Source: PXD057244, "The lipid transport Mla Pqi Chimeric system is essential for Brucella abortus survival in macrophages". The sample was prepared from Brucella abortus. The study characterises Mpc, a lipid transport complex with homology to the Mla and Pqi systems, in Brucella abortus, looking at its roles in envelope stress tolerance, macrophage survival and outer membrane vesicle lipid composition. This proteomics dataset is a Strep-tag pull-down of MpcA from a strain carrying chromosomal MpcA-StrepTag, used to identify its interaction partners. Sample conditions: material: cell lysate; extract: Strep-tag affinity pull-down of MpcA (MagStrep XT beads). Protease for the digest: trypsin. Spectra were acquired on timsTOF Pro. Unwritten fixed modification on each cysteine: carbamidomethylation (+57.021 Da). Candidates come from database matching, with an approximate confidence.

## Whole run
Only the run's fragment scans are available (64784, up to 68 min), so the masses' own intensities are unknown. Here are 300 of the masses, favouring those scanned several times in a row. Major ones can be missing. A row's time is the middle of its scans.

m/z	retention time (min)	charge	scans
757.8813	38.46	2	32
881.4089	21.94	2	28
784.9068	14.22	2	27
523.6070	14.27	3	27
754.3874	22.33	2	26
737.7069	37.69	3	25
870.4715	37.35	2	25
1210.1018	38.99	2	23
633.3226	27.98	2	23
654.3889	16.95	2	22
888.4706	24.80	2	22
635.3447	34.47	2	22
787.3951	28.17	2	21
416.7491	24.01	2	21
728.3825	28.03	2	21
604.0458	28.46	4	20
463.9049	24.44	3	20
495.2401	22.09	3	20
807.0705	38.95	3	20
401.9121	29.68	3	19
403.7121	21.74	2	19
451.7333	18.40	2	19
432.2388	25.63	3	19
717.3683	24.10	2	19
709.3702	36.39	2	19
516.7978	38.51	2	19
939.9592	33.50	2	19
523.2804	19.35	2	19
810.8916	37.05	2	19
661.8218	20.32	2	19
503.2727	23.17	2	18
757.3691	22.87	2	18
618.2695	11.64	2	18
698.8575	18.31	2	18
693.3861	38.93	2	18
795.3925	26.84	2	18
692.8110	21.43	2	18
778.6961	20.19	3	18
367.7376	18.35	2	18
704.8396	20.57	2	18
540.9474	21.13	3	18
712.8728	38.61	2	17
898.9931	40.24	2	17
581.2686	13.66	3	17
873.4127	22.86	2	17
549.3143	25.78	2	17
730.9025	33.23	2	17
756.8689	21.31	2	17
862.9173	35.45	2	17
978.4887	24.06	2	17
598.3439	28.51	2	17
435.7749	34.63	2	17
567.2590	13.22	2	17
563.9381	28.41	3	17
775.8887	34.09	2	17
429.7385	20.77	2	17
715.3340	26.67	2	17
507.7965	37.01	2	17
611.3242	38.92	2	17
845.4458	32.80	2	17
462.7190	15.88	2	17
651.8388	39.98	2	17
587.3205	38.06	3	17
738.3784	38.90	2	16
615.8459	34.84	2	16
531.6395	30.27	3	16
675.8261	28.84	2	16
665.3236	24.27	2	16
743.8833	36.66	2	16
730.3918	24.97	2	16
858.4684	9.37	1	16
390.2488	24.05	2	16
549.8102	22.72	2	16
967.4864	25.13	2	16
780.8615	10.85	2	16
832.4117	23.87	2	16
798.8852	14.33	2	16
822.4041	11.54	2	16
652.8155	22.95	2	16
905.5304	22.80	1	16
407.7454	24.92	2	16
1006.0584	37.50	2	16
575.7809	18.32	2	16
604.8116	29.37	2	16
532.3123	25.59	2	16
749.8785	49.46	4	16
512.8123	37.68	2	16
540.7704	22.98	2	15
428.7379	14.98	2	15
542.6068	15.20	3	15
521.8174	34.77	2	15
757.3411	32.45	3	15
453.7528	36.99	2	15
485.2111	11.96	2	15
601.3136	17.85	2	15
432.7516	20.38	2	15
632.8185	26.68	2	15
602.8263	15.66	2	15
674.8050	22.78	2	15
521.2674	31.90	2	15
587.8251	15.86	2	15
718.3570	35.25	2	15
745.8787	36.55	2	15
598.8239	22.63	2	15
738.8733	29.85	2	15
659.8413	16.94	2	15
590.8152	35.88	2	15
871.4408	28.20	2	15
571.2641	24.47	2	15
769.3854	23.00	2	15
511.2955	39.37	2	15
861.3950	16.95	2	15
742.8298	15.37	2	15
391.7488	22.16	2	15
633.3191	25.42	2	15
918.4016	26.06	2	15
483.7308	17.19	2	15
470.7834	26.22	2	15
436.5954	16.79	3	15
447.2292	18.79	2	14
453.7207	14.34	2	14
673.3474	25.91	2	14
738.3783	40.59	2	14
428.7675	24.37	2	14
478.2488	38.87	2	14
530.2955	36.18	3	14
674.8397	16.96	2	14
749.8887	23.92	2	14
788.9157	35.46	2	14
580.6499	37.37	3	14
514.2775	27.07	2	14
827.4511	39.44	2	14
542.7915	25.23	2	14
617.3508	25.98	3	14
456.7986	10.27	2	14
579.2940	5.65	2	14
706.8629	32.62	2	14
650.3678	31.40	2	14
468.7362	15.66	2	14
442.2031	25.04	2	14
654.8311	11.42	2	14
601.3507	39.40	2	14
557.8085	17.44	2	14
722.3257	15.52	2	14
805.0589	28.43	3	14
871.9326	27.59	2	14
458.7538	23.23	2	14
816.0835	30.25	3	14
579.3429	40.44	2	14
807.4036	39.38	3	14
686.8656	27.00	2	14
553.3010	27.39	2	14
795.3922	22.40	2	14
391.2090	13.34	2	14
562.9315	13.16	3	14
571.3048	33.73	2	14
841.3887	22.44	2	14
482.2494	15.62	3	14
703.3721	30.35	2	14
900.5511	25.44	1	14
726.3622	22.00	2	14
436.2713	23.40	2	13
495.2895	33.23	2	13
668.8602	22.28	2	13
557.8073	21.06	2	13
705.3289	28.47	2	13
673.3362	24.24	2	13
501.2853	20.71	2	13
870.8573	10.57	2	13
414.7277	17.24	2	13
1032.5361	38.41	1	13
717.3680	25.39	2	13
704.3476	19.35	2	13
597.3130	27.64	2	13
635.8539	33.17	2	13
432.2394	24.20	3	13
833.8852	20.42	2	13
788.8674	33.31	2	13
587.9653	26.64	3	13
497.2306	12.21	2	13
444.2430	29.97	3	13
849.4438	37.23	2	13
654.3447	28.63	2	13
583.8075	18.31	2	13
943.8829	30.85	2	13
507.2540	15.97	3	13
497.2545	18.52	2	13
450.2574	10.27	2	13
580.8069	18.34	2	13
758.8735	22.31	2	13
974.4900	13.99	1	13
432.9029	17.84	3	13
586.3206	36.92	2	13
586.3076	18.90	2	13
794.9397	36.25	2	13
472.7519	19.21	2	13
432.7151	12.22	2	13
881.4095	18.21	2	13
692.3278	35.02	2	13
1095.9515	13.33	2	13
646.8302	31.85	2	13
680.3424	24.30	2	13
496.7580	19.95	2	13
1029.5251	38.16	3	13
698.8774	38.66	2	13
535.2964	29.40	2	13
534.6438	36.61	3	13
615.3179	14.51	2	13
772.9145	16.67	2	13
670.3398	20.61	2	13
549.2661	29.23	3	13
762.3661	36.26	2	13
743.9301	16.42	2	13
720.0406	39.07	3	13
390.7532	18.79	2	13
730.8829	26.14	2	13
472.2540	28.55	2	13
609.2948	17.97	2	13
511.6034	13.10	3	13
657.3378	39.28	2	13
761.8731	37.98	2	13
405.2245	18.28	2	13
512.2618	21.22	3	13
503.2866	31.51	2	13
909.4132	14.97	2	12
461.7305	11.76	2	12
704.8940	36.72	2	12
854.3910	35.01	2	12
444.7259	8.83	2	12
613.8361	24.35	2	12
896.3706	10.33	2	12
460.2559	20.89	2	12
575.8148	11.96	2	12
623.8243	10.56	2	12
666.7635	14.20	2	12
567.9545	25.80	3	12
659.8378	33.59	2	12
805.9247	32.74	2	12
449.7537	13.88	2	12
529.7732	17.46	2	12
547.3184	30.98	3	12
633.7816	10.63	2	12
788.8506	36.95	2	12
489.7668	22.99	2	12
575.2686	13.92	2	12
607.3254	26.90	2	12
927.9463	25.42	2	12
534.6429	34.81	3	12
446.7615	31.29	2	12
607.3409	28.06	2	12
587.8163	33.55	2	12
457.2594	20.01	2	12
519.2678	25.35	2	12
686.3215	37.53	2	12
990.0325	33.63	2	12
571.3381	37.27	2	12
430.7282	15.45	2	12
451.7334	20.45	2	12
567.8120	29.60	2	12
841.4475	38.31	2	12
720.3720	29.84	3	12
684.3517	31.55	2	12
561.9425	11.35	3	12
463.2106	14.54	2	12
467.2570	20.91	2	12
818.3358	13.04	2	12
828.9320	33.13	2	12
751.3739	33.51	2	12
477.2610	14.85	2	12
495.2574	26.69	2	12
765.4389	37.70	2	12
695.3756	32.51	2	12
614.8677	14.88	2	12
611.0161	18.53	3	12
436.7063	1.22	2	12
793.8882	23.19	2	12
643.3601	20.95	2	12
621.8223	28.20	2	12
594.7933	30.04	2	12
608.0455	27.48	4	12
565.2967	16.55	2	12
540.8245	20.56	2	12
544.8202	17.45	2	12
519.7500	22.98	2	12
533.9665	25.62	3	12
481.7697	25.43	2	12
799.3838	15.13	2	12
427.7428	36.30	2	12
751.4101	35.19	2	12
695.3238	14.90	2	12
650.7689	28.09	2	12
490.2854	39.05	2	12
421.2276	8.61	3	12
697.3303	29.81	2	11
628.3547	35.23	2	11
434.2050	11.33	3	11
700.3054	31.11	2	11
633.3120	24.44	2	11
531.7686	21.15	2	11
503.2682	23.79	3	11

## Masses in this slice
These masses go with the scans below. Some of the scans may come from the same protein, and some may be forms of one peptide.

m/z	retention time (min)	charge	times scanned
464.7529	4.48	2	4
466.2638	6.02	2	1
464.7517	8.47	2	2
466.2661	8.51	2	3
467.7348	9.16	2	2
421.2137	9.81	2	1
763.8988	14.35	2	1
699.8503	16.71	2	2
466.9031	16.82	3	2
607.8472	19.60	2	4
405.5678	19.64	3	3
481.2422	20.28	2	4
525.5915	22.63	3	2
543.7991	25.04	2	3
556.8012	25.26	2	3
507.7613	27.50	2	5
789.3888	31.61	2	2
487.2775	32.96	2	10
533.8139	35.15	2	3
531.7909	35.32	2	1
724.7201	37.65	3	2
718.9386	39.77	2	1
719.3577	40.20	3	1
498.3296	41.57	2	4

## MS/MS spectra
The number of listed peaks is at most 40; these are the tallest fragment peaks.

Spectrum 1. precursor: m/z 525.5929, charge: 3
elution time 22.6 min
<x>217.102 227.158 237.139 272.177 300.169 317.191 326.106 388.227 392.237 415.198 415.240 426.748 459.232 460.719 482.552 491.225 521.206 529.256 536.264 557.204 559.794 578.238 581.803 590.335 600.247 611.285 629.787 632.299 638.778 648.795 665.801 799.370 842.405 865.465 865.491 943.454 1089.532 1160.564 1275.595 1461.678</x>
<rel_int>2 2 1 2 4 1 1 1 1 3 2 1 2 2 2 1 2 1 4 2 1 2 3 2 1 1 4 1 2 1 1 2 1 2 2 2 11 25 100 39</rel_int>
Peptide matches:
- LWDAETARDEAAAR: 0.99
From: site-specific DNA-methyltransferase (adenine-specific) (hsdM, Q578W4)
Annotated peaks: 272.177 a2 | 300.169 b2 | 317.191 y3 | 388.227 y4 | 415.198 b3 | 536.264 y10-H2O(2+) | 629.787 b11(2+) | 632.299 y6 | 842.405 y8-NH3 | 943.454 b8 | 1089.532 y10 | 1160.564 y11 | 1275.595 y12 | 1461.678 y13

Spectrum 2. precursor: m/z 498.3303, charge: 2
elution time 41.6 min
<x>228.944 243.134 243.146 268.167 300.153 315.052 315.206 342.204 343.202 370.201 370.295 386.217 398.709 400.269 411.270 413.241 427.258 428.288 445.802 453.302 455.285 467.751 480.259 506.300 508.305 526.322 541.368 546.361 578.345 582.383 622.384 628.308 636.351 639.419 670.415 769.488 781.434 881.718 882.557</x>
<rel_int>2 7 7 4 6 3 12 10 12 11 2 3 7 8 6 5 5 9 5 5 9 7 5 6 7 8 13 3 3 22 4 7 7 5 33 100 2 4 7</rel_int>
Peptide matches:
- LIVELLAPK: 0.99
From: site-specific DNA-methyltransferase (adenine-specific) (hsdM, Q578W4)
Annotated peaks: 243.134 EL internal | 315.206 y3 | 342.204 IVE internal | 427.258 ELLA internal | 428.288 y4 | 455.285 b4 | 541.368 y5 | 670.415 y6 | 769.488 y7 | 882.557 y8

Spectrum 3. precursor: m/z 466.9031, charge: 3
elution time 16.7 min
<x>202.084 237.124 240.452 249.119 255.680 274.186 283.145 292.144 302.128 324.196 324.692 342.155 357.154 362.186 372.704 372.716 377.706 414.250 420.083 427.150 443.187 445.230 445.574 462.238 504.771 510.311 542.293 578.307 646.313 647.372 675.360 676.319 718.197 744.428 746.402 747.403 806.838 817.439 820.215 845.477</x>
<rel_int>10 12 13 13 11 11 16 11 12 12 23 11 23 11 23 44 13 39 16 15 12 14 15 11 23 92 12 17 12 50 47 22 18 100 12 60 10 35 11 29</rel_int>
Peptide matches:
- GGEFYTPHHVVR: 0.99
From: site-specific DNA-methyltransferase (adenine-specific) (hsdM, Q578W4)
Annotated peaks: 274.186 y2 | 324.196 y5(2+) | 372.716 y6(2+) | 504.771 y8(2+) | 510.311 y4 | 578.307 y9(2+) | 647.372 y5 | 744.428 y6 | 845.477 y7

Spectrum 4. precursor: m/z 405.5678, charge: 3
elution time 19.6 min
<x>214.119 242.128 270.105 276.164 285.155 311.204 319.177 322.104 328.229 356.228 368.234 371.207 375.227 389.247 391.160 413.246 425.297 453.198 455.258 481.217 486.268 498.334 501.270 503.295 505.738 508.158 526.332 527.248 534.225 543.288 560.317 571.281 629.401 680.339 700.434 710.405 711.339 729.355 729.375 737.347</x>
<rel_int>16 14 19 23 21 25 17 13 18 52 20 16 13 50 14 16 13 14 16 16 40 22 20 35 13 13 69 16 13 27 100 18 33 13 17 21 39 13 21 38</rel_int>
Peptide matches:
- KNILGEGNITR: 0.99
From: site-specific DNA-methyltransferase (adenine-specific) (hsdM, Q578W4)
Annotated peaks: 276.164 y2 | 285.155 GNI internal | 328.229 a3 | 356.228 b3 | 389.247 y3 | 486.268 y4-NH3 | 498.334 a5 | 503.295 y4 | 526.332 b5 | 543.288 y5-NH3 | 560.317 y5 | 729.355 y7-NH3

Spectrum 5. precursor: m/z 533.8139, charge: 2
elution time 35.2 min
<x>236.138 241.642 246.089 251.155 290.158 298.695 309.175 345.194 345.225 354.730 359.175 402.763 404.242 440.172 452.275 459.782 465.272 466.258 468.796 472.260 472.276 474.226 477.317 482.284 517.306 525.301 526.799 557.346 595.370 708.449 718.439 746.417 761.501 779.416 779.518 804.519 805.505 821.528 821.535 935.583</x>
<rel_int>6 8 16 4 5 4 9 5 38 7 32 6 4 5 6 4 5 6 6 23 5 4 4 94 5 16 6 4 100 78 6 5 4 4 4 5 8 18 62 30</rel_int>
Peptide matches:
- MNLLLHGLR: 0.99
From: site-specific DNA-methyltransferase (adenine-specific) (hsdM, Q578W4)
Annotated peaks: 241.642 y4(2+) | 246.089 b2 | 345.225 y3 | 354.730 y6(2+) | 359.175 b3 | 402.763 y7-NH3(2+) | 459.782 y8-NH3(2+) | 472.260 b4 | 477.317 LLLH internal | 482.284 y4 | 525.301 p-NH3(2+) | 595.370 y5 | 708.449 y6 | 779.416 b7 | 804.519 y7-NH3 | 821.535 y7 | 935.583 y8

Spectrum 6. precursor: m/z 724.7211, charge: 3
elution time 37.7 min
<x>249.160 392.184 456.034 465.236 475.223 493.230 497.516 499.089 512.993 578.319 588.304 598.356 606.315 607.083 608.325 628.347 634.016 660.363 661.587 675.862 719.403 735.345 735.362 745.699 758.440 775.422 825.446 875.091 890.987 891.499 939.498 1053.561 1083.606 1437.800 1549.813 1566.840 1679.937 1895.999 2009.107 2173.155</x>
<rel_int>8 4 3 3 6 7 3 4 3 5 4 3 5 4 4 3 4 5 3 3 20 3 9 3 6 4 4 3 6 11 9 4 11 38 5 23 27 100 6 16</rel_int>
Peptide matches:
- YIDTLEPEKPIDVQAELAK: 0.90
From: site-specific DNA-methyltransferase (adenine-specific) (hsdM, Q578W4)
Annotated peaks: 249.160 a2 | 392.184 b3 | 465.236 a4 | 475.223 b4-H2O | 493.230 b4 | 578.319 a5 | 588.304 b5-H2O | 606.315 b5 | 719.403 y13(2+) | 735.362 b6 | 758.440 y7 | 890.987 y16(2+) | 939.498 y17-H2O(2+) | 1083.606 y10 | 1437.800 y13 | 1549.813 y14-NH3 | 1566.840 y14 | 1679.937 y15 | 1895.999 y17 | 2009.107 y18

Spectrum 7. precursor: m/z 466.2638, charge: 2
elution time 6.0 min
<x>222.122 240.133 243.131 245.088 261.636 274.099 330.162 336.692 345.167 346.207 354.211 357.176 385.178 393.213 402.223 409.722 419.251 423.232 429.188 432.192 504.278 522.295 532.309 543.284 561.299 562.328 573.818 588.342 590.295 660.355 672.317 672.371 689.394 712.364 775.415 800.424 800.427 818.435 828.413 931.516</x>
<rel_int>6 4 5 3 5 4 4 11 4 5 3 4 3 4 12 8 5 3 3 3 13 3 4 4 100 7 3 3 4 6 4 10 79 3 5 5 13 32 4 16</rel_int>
Peptide matches:
- IEKGDTIR: 0.99
From: site-specific DNA-methyltransferase (adenine-specific) (hsdM, Q578W4)
Annotated peaks: 243.131 b2 | 409.722 y7(2+) | 504.278 y4 | 561.299 y5 | 672.371 y6-NH3 | 689.394 y6 | 800.427 y7-H2O | 818.435 y7 | 931.516 p

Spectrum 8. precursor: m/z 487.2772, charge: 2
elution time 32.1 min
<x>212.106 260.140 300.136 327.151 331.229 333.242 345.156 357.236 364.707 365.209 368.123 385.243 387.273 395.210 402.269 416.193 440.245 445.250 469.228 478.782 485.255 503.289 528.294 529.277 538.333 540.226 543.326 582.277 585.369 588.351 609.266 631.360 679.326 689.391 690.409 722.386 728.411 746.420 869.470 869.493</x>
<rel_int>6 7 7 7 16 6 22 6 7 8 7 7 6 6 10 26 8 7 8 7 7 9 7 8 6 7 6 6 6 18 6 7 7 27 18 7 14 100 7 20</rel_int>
Peptide matches:
- NLGTWAIAK: 0.99
From: site-specific DNA-methyltransferase (adenine-specific) (hsdM, Q578W4)
Annotated peaks: 331.229 y3 | 345.156 GTW internal | 364.707 y7-H2O(2+) | 385.243 y4-NH3 | 402.269 y4 | 416.193 GTWA internal | 588.351 y5 | 689.391 y6 | 728.411 y7-H2O | 746.420 y7

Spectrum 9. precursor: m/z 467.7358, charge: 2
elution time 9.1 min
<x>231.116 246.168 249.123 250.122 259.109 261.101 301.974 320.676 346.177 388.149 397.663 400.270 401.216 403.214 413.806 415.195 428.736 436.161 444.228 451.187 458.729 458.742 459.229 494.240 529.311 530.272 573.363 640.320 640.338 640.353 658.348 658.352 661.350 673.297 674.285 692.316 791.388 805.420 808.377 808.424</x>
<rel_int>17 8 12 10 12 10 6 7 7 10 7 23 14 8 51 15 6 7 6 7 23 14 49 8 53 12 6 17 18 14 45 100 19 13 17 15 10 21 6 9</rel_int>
Peptide matches:
- EFEERPK: 0.99
From: site-specific DNA-methyltransferase (adenine-specific) (hsdM, Q578W4)
Annotated peaks: 249.123 a2 | 259.109 b2-H2O | 320.676 y5-H2O(2+) | 388.149 b3-H2O | 400.270 y3 | 403.214 y6(2+) | 415.195 EER internal | 458.729 p-H2O(2+) | 529.311 y4 | 640.338 y5-H2O | 658.352 y5 | 673.297 b5-H2O | 674.285 b5-NH3 | 805.420 y6

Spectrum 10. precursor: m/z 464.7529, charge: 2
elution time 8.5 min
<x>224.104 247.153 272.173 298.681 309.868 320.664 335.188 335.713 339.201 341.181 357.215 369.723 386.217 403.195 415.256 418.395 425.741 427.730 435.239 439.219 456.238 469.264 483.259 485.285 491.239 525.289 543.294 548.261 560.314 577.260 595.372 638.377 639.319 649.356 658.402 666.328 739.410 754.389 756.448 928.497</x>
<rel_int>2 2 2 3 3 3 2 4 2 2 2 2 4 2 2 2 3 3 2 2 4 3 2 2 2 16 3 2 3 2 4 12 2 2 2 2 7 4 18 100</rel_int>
Peptide matches:
- GDTIRNPR: 0.98
From: site-specific DNA-methyltransferase (adenine-specific) (hsdM, Q578W4)
Annotated peaks: 272.173 y2 | 369.723 y6-H2O(2+) | 386.217 y3 | 427.730 y7-NH3(2+) | 456.238 p-NH3(2+) | 485.285 TIRN internal | 525.289 y4-NH3 | 543.294 b5 | 638.377 y5-NH3 | 639.319 b6-H2O | 754.389 b7 | 756.448 y6 | 928.497 p

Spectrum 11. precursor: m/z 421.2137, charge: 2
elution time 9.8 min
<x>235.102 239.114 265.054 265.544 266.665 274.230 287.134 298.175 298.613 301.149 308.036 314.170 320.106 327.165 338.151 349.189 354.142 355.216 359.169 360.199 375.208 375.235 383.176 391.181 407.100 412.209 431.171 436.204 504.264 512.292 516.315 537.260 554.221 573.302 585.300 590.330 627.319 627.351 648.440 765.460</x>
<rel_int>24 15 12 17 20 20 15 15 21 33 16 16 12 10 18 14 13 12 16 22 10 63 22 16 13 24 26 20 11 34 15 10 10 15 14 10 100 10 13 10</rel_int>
Peptide matches:
- DVDHSLR: 0.95
From: Ubiquinol-cytochrome c chaperone domain-containing protein (BruAb1_0789, Q57DX7)
Annotated peaks: 314.170 y5(2+) | 375.235 y3 | 412.209 p-H2O(2+) | 512.292 y4 | 554.221 b5 | 627.319 y5

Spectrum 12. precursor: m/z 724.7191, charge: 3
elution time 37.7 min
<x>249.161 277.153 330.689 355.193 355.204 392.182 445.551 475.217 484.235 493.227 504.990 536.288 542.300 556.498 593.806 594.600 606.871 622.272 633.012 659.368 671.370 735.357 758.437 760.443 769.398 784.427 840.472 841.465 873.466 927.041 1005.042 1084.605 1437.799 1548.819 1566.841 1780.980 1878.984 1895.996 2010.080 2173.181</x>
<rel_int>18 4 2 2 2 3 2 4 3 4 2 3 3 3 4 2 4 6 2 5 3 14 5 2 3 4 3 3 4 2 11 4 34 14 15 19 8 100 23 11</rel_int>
The same precursor as scan 6 and at about the same time. Shared peaks include scan 6's b3, b4, b6, y7, y13, y14 and y17.
Peptide matches:
- YIDTLEPEKPIDVQAELAK: 0.99
From: site-specific DNA-methyltransferase (adenine-specific) (hsdM, Q578W4)
Annotated peaks: 249.161 a2 | 277.153 b2 | 392.182 b3 | 475.217 b4-H2O | 493.227 b4 | 542.300 y10(2+) | 593.806 b10(2+) | 659.368 y6 | 735.357 b6 | 758.437 y7 | 840.472 y15(2+) | 873.466 y8 | 1005.042 y18(2+) | 1437.799 y13 | 1548.819 y14-H2O | 1566.841 y14 | 1780.980 y16 | 1878.984 y17-NH3 | 1895.996 y17

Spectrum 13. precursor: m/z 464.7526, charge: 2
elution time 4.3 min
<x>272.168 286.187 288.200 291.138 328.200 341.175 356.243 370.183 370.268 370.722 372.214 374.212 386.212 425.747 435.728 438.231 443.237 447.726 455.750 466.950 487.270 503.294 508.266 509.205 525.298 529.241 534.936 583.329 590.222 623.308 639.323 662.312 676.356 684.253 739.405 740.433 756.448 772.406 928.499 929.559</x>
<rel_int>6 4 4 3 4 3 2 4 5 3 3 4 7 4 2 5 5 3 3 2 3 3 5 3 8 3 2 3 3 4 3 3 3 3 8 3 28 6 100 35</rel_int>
The same precursor as scan 10, but 4 min earlier. The peaks in common include that scan's y2, y3 and y6.
Peptide matches:
- GDTIRNPR: 0.95
From: site-specific DNA-methyltransferase (adenine-specific) (hsdM, Q578W4)
Annotated peaks: 272.168 y2 | 328.200 y5(2+) | 386.212 y3 | 455.750 p-H2O(2+) | 525.298 y4-NH3 | 639.323 b6-H2O | 756.448 y6 | 928.499 p

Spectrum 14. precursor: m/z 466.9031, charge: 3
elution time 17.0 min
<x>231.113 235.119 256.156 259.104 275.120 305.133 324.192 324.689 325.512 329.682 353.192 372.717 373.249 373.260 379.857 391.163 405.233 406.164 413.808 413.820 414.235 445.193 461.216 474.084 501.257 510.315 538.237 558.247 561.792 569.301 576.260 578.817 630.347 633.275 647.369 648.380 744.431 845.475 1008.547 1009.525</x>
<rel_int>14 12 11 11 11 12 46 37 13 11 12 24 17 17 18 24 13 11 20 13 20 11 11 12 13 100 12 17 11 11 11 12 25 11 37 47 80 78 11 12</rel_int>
Same precursor as scan 3 and at about the same time. The peaks in common include that scan's y4, y5, y5(2+), y6, y6(2+) and y7.
Peptide matches:
- GGEFYTPHHVVR: 0.99
From: site-specific DNA-methyltransferase (adenine-specific) (hsdM, Q578W4)
Annotated peaks: 235.119 PH internal | 324.192 y5(2+) | 372.717 y6(2+) | 373.260 y3 | 391.163 b4 | 414.235 y7-H2O(2+) | 445.193 b8(2+) | 510.315 y4 | 569.301 y9-H2O(2+) | 630.347 y5-NH3 | 647.369 y5 | 744.431 y6 | 845.475 y7 | 1008.547 y8

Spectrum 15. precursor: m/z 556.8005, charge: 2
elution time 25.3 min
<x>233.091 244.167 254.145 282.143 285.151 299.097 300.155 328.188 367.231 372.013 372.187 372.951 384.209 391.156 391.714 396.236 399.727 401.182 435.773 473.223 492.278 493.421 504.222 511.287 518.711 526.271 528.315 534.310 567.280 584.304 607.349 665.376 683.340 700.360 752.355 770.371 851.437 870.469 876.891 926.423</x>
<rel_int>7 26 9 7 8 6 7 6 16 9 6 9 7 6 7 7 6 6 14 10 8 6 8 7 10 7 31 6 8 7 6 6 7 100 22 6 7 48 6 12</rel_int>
Peptide matches:
- ELGIGDQGVPK: 0.99
From: Ubiquinol-cytochrome c chaperone domain-containing protein (BruAb1_0789, Q57DX7)
Annotated peaks: 244.167 y2 | 282.143 b3-H2O | 300.155 b3 | 492.278 y10(2+) | 511.287 y5-NH3 | 528.315 y5 | 567.280 b6-H2O | 683.340 y7-NH3 | 700.360 y7 | 752.355 b8-H2O | 770.371 b8 | 851.437 b9-H2O | 870.469 y9

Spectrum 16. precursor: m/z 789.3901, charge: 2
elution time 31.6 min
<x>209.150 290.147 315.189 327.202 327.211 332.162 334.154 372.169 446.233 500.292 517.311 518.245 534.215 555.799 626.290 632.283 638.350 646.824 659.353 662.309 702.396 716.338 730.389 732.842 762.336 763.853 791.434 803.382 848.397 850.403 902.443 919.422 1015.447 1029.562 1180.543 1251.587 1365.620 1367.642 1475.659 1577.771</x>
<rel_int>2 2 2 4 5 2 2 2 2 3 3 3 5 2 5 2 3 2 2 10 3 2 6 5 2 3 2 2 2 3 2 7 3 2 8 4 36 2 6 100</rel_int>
Peptide matches:
- IVNAFNAWKDEDR: 0.99
From: site-specific DNA-methyltransferase (adenine-specific) (hsdM, Q578W4)
Annotated peaks: 290.147 y2 | 327.202 b3 | 372.169 NAW internal | 534.215 y4 | 626.290 y10(2+) | 659.353 b6 | 662.309 y5 | 702.396 a7 | 730.389 b7 | 732.842 y12(2+) | 848.397 y6 | 919.422 y7 | 1015.447 y8-H2O | 1180.543 y9 | 1251.587 y10 | 1365.620 y11 | 1577.771 p

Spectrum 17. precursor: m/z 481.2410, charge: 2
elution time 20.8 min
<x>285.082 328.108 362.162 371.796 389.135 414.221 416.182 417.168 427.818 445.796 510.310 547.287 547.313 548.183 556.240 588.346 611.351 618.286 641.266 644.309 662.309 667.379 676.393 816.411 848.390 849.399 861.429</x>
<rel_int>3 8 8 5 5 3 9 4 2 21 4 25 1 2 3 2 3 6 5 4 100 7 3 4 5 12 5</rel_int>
Compared with scan 1, the neutral mass is about 613.29 Da lighter. Moved by the same mass: scan 1's y11 to 547.287 (y5 here), y12 to 662.309 (y6 here), y13 to 848.390 (y7 here).
Peptide matches:
- LWDAETAR: 0.90
From: site-specific DNA-methyltransferase (adenine-specific) (hsdM, Q578W4)
Annotated peaks: 416.182 y7-NH3(2+) | 547.287 y5 | 644.309 y6-H2O | 662.309 y6 | 848.390 y7

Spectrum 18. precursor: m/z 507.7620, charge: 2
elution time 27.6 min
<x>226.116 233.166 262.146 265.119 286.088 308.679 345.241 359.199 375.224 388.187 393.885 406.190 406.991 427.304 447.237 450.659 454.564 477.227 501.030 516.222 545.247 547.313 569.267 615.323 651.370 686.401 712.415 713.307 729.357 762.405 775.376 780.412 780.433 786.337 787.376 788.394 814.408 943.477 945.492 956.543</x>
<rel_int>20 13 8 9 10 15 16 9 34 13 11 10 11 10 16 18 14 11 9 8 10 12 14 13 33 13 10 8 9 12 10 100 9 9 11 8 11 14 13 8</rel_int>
Peptide matches:
- AYEYLIDK: 0.98
From: site-specific DNA-methyltransferase (adenine-specific) (hsdM, Q578W4)
Annotated peaks: 375.224 y3 | 651.370 y5 | 762.405 y6-H2O | 780.412 y6 | 943.477 y7

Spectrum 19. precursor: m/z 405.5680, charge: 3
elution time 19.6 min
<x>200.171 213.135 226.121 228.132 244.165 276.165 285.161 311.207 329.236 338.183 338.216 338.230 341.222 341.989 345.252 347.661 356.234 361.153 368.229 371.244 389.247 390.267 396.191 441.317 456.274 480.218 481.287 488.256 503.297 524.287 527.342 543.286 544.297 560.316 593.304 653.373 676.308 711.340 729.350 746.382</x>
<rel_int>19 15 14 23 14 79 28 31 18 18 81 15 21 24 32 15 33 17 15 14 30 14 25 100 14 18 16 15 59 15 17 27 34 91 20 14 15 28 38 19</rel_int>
The same precursor as scan 4 and at about the same time. Shared peaks include that scan's b3, y2, y3, y4 and y5.
Peptide matches:
- KNILGEGNITR: 0.99
From: site-specific DNA-methyltransferase (adenine-specific) (hsdM, Q578W4)
Annotated peaks: 226.121 b2-NH3 | 276.165 y2 | 338.216 b3-H2O | 341.222 NIL internal | 356.234 b3 | 371.244 y3-H2O | 389.247 y3 | 503.297 y4 | 543.286 y5-NH3 | 560.316 y5 | 729.350 y7-NH3 | 746.382 y7

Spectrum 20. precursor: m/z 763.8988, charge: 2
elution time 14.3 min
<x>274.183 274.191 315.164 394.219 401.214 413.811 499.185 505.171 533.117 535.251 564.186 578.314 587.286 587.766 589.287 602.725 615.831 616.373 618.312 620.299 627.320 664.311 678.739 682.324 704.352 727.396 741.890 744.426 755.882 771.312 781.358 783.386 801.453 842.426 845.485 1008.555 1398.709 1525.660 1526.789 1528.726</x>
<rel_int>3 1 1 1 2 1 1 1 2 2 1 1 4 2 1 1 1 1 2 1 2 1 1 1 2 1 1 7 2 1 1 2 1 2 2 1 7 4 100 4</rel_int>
Against scan 3, the neutral mass is about 128.10 Da heavier. Shared peaks include that scan's y2, y7 and y9(2+).
Peptide matches:
- KGGEFYTPHHVVR: 0.90
From: site-specific DNA-methyltransferase (adenine-specific) (hsdM, Q578W4)
Annotated peaks: 274.191 y2 | 578.314 y9(2+) | 618.312 b11-H2O(2+) | 627.320 b11(2+) | 682.324 b6 | 845.485 y7 | 1008.555 y8 | 1398.709 y12

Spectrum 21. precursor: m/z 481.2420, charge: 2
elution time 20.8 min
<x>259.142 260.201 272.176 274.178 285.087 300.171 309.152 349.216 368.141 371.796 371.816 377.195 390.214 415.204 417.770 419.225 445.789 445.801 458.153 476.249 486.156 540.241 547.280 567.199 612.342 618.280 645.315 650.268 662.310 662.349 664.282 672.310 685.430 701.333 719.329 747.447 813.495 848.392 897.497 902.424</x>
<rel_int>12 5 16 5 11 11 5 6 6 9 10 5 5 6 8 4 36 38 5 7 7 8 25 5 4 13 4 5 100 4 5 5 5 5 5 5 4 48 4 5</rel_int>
Same precursor as scan 17 and at about the same time. Shared peaks include that scan's y5, y6 and y7.
Peptide matches:
- LWDAETAR: 0.99
From: site-specific DNA-methyltransferase (adenine-specific) (hsdM, Q578W4)
Annotated peaks: 272.176 a2 | 300.171 b2 | 415.204 b3 | 476.249 y4 | 547.280 y5 | 662.310 y6 | 848.392 y7

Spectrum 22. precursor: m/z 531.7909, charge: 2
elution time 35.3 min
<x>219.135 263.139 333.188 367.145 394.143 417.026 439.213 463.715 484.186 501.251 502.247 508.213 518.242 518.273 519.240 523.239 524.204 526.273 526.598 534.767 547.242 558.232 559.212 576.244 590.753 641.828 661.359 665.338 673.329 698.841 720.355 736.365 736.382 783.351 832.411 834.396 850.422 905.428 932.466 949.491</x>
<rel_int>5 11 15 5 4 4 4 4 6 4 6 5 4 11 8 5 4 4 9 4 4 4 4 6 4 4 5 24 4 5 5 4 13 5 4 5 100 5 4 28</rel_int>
Compared with scan 16, the neutral mass is about 515.20 Da lighter. Moved by the same mass: scan 16's y9 to 665.338 (y5 here), y10 to 736.382 (y6 here), y11 to 850.422 (y7 here).
Peptide matches:
- IVNAFNAWK: 0.99
From: site-specific DNA-methyltransferase (adenine-specific) (hsdM, Q578W4)
Annotated peaks: 333.188 y2 | 501.251 y4-NH3 | 518.273 y4 | 665.338 y5 | 736.382 y6 | 850.422 y7 | 932.466 y8-NH3 | 949.491 y8

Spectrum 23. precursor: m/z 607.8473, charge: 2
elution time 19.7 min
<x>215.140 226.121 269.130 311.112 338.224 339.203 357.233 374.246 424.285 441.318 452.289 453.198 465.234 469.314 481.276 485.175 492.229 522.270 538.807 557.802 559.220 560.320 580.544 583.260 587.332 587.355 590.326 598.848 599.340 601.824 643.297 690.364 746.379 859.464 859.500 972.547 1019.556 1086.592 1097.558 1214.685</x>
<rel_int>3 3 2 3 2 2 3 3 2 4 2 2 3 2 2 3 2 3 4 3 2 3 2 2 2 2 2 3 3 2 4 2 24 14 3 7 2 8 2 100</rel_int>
Peptide matches:
- KNILGEGNITR: 0.99
From: site-specific DNA-methyltransferase (adenine-specific) (hsdM, Q578W4)
Annotated peaks: 226.121 b2-NH3 | 339.203 b3-NH3 | 441.318 a4 | 452.289 b4-NH3 | 469.314 b4 | 560.320 y5 | 598.848 p-H2O(2+) | 599.340 p-NH3(2+) | 746.379 y7 | 859.464 y8 | 972.547 y9 | 1086.592 y10 | 1214.685 p

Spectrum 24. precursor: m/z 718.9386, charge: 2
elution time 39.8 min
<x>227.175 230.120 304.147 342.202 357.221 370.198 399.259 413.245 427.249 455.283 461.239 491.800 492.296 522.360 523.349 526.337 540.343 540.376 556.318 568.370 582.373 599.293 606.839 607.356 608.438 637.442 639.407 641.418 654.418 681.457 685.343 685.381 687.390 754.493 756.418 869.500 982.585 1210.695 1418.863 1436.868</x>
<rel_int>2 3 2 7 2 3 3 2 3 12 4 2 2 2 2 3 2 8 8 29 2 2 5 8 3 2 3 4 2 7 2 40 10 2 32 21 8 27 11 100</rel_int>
Relative to scan 2, the neutral mass is about 441.22 Da heavier. Shared peaks include scan 2's b4. Moved by the same mass: that scan's y3 to 756.418 (y7 here), y4 to 869.500 (y8 here), y5 to 982.585 (y9 here), y7 to 1210.695 (y11 here).
Peptide matches:
- LIVELLAPKPGMR: 0.99
From: site-specific DNA-methyltransferase (adenine-specific) (hsdM, Q578W4)
Annotated peaks: 227.175 b2 | 342.202 IVE internal | 370.198 y7-NH3(2+) | 455.283 b4 | 491.800 y9(2+) | 540.376 a5 | 556.318 y10(2+) | 568.370 b5 | 681.457 b6 | 685.381 y6 | 756.418 y7 | 869.500 y8 | 982.585 y9 | 1210.695 y11 | 1436.868 p

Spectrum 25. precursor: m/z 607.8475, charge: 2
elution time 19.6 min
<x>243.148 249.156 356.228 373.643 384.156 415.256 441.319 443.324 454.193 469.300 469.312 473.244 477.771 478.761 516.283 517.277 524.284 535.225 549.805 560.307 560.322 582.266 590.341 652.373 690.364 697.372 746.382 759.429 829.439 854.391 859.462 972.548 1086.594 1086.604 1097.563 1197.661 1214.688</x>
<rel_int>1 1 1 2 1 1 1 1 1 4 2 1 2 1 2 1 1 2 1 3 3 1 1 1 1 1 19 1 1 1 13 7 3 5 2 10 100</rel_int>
The same precursor as scan 23 and at about the same time. Recurring here: that scan's b4, y5, y7, y8, y9 and y10.
Peptide matches:
- KNILGEGNITR: 0.99
From: site-specific DNA-methyltransferase (adenine-specific) (hsdM, Q578W4)
Annotated peaks: 243.148 b2 | 356.228 b3 | 441.319 a4 | 469.312 b4 | 477.771 y9-H2O(2+) | 560.322 y5 | 746.382 y7 | 859.462 y8 | 972.548 y9 | 1086.594 y10 | 1214.688 p

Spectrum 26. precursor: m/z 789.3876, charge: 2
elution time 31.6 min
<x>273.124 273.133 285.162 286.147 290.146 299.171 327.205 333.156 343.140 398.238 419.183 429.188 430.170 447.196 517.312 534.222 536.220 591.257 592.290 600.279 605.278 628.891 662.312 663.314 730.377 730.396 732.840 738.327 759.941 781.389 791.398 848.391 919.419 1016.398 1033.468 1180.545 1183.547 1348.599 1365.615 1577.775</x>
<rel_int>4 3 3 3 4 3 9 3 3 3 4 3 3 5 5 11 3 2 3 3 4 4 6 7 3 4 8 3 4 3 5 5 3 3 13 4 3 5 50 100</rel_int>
The same precursor as scan 16 and at about the same time. Shared peaks include scan 16's y2, y4, y5, y6, y7, y9, y11 and y12(2+).
Peptide matches:
- IVNAFNAWKDEDR: 0.99
From: site-specific DNA-methyltransferase (adenine-specific) (hsdM, Q578W4)
Annotated peaks: 273.124 y2-NH3 | 290.146 y2 | 327.205 b3 | 333.156 NAF internal | 398.238 b4 | 419.183 y3 | 447.196 NAFN internal | 534.222 y4 | 662.312 y5 | 730.396 b7 | 732.840 y12(2+) | 848.391 y6 | 919.419 y7 | 1033.468 y8 | 1180.545 y9 | 1348.599 y11-NH3 | 1365.615 y11 | 1577.775 p

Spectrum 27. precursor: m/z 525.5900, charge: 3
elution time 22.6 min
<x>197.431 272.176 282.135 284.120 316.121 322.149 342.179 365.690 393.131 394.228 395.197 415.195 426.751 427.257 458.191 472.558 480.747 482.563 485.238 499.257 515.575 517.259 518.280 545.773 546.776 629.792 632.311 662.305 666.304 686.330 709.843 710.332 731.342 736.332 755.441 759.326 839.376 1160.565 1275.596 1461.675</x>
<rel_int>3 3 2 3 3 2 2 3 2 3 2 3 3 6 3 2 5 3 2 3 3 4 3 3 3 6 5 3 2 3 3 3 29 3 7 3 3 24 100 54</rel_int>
Same precursor as scan 1 and at about the same time. Shared peaks include scan 1's b3, b11(2+), y11, y12 and y13.
Peptide matches:
- LWDAETARDEAAAR: 0.90
From: site-specific DNA-methyltransferase (adenine-specific) (hsdM, Q578W4)
Annotated peaks: 272.176 a2 | 415.195 b3 | 480.747 y9(2+) | 499.257 y5-H2O | 629.792 b11(2+) | 731.342 y13(2+) | 1160.565 y11 | 1275.596 y12 | 1461.675 y13

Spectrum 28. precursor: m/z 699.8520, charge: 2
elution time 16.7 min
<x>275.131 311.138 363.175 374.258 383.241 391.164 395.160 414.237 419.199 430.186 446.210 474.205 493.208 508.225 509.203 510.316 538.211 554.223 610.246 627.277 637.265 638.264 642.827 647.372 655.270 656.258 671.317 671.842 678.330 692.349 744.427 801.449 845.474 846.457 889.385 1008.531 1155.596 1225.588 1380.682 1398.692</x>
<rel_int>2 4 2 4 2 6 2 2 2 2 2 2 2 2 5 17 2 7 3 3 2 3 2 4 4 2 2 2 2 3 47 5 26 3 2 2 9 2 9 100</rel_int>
Same neutral mass as scan 3, in a different charge state and at about the same time. The peaks in common include scan 3's y4, y5, y6 and y7.
Peptide matches:
- GGEFYTPHHVVR: 0.99
From: site-specific DNA-methyltransferase (adenine-specific) (hsdM, Q578W4)
Annotated peaks: 311.138 FY internal | 391.164 b4 | 414.237 y7-H2O(2+) | 510.316 y4 | 554.223 b5 | 627.277 a6 | 637.265 b6-H2O | 642.827 y10(2+) | 647.372 y5 | 655.270 b6 | 744.427 y6 | 845.474 y7 | 889.385 b8 | 1008.531 y8 | 1155.596 y9 | 1398.692 p

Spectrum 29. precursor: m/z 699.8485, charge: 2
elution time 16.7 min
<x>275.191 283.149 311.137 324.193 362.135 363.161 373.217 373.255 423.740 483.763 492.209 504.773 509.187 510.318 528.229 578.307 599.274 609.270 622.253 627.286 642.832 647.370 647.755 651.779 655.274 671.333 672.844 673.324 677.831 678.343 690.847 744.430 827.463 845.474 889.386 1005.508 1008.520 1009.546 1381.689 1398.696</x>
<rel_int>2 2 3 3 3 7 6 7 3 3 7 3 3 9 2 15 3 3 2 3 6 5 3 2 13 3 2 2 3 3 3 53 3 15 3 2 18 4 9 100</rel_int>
The same neutral mass as scan 3, at another charge and at about the same time. The peaks in common include scan 3's y4, y5, y6, y7, y8(2+) and y9(2+).
Peptide matches:
- GGEFYTPHHVVR: 0.99
From: site-specific DNA-methyltransferase (adenine-specific) (hsdM, Q578W4)
Annotated peaks: 311.137 FY internal | 373.255 y3 | 504.773 y8(2+) | 510.318 y4 | 578.307 y9(2+) | 642.832 y10(2+) | 647.370 y5 | 655.274 b6 | 671.333 y11(2+) | 690.847 p-H2O(2+) | 744.430 y6 | 827.463 y7-H2O | 845.474 y7 | 889.386 b8 | 1008.520 y8 | 1398.696 p

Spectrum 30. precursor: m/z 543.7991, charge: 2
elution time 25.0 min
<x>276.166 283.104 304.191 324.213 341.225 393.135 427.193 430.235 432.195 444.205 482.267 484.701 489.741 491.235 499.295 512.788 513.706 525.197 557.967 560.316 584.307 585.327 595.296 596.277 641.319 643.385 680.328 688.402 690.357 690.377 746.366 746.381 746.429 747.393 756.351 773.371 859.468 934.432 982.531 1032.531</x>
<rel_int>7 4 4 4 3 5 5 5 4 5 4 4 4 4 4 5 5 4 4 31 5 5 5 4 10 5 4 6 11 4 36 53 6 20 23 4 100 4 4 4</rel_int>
Relative to scan 23, the neutral mass is about 128.10 Da lighter. The peaks in common include scan 23's y5, y7 and y8. Moved by the same mass: that scan's b4 to 341.225 (b3 here).
Peptide matches:
- NILGEGNITR: 0.99
From: site-specific DNA-methyltransferase (adenine-specific) (hsdM, Q578W4)
Annotated peaks: 276.166 y2 | 341.225 b3 | 430.235 y8(2+) | 560.316 y5 | 584.307 b6 | 680.328 b7-H2O | 746.381 y7 | 859.468 y8

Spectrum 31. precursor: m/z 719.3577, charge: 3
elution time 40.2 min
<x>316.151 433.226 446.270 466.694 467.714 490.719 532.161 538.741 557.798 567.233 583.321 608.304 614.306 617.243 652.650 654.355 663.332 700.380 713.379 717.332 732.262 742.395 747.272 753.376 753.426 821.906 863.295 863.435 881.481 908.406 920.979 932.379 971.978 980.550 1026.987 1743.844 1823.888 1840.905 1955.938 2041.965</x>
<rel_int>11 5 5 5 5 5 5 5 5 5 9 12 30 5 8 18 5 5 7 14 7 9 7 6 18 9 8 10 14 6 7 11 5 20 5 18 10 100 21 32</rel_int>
Peptide matches:
- ISDPTCGSGGMLVQVAEHVAK: 0.99
From: site-specific DNA-methyltransferase (adenine-specific) (hsdM, Q578W4)
Annotated peaks: 316.151 b3 | 583.321 y5 | 614.306 y18(3+) | 652.650 y19(3+) | 654.355 y6 | 713.379 y14(2+) | 753.426 y7 | 821.906 y16(2+) | 881.481 y8 | 932.379 b10 | 980.550 y9 | 1743.844 y17 | 1823.888 y18-NH3 | 1840.905 y18 | 1955.938 y19

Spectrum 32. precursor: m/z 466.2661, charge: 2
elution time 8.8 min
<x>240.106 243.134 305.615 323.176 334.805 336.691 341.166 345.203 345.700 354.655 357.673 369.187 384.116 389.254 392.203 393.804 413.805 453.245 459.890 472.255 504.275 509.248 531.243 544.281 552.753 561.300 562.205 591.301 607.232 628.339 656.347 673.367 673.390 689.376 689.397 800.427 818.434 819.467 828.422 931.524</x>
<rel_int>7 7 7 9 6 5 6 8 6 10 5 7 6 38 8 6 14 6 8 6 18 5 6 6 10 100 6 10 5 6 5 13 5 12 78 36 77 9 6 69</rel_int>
The same precursor as scan 7, but 3 min later. The peaks in common include that scan's b2, y4, y5, y6 and y7.
Peptide matches:
- IEKGDTIR: 0.99
From: site-specific DNA-methyltransferase (adenine-specific) (hsdM, Q578W4)
Annotated peaks: 243.134 b2 | 336.691 y6-NH3(2+) | 345.203 y6(2+) | 389.254 y3 | 504.275 y4 | 544.281 y5-NH3 | 561.300 y5 | 689.397 y6 | 800.427 y7-H2O | 818.434 y7 | 931.524 p

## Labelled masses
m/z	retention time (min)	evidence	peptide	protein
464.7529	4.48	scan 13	GDTIRNPR	hsdM
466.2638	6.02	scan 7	IEKGDTIR	hsdM
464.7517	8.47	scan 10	GDTIRNPR	hsdM
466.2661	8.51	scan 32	IEKGDTIR	hsdM
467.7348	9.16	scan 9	EFEERPK	hsdM
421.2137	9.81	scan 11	DVDHSLR	Ubiquinol-cytochrome c chaperone domain-containing protein (Q57DX7)
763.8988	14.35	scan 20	KGGEFYTPHHVVR	hsdM
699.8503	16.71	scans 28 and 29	GGEFYTPHHVVR	hsdM
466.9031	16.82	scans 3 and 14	GGEFYTPHHVVR	hsdM
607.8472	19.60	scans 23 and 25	KNILGEGNITR	hsdM
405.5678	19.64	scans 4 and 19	KNILGEGNITR	hsdM
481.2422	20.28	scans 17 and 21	LWDAETAR	hsdM
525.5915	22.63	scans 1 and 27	LWDAETARDEAAAR	hsdM
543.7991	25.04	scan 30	NILGEGNITR	hsdM
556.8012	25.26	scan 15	ELGIGDQGVPK	Ubiquinol-cytochrome c chaperone domain-containing protein (Q57DX7)
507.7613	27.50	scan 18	AYEYLIDK	hsdM
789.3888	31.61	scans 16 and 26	IVNAFNAWKDEDR	hsdM
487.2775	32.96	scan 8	NLGTWAIAK	hsdM
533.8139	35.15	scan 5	MNLLLHGLR	hsdM
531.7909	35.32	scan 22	IVNAFNAWK	hsdM
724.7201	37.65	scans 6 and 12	YIDTLEPEKPIDVQAELAK	hsdM
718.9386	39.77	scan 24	LIVELLAPKPGMR	hsdM
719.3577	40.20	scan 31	ISDPTCGSGGMLVQVAEHVAK	hsdM
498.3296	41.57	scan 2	LIVELLAPK	hsdM

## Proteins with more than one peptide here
- Scans 1, 2, 3, 4, 5, 6, 7, 8, 9, 10, 12, 13, 14, 16, 17, 18, 19, 20, 21, 22, 23, 24, 25, 26, 27, 28, 29, 30, 31 and 32: 18 peptides of site-specific DNA-methyltransferase (adenine-specific) (hsdM, Q578W4). These scans cover residues 159-166, 174-220, 240-257, 261-271, 412-442 and 464-496 of its 508 residues.
- Scans 11 and 15: 2 peptides of Ubiquinol-cytochrome c chaperone domain-containing protein (BruAb1_0789, Q57DX7). These scans cover residues 82-99 of its 184 residues.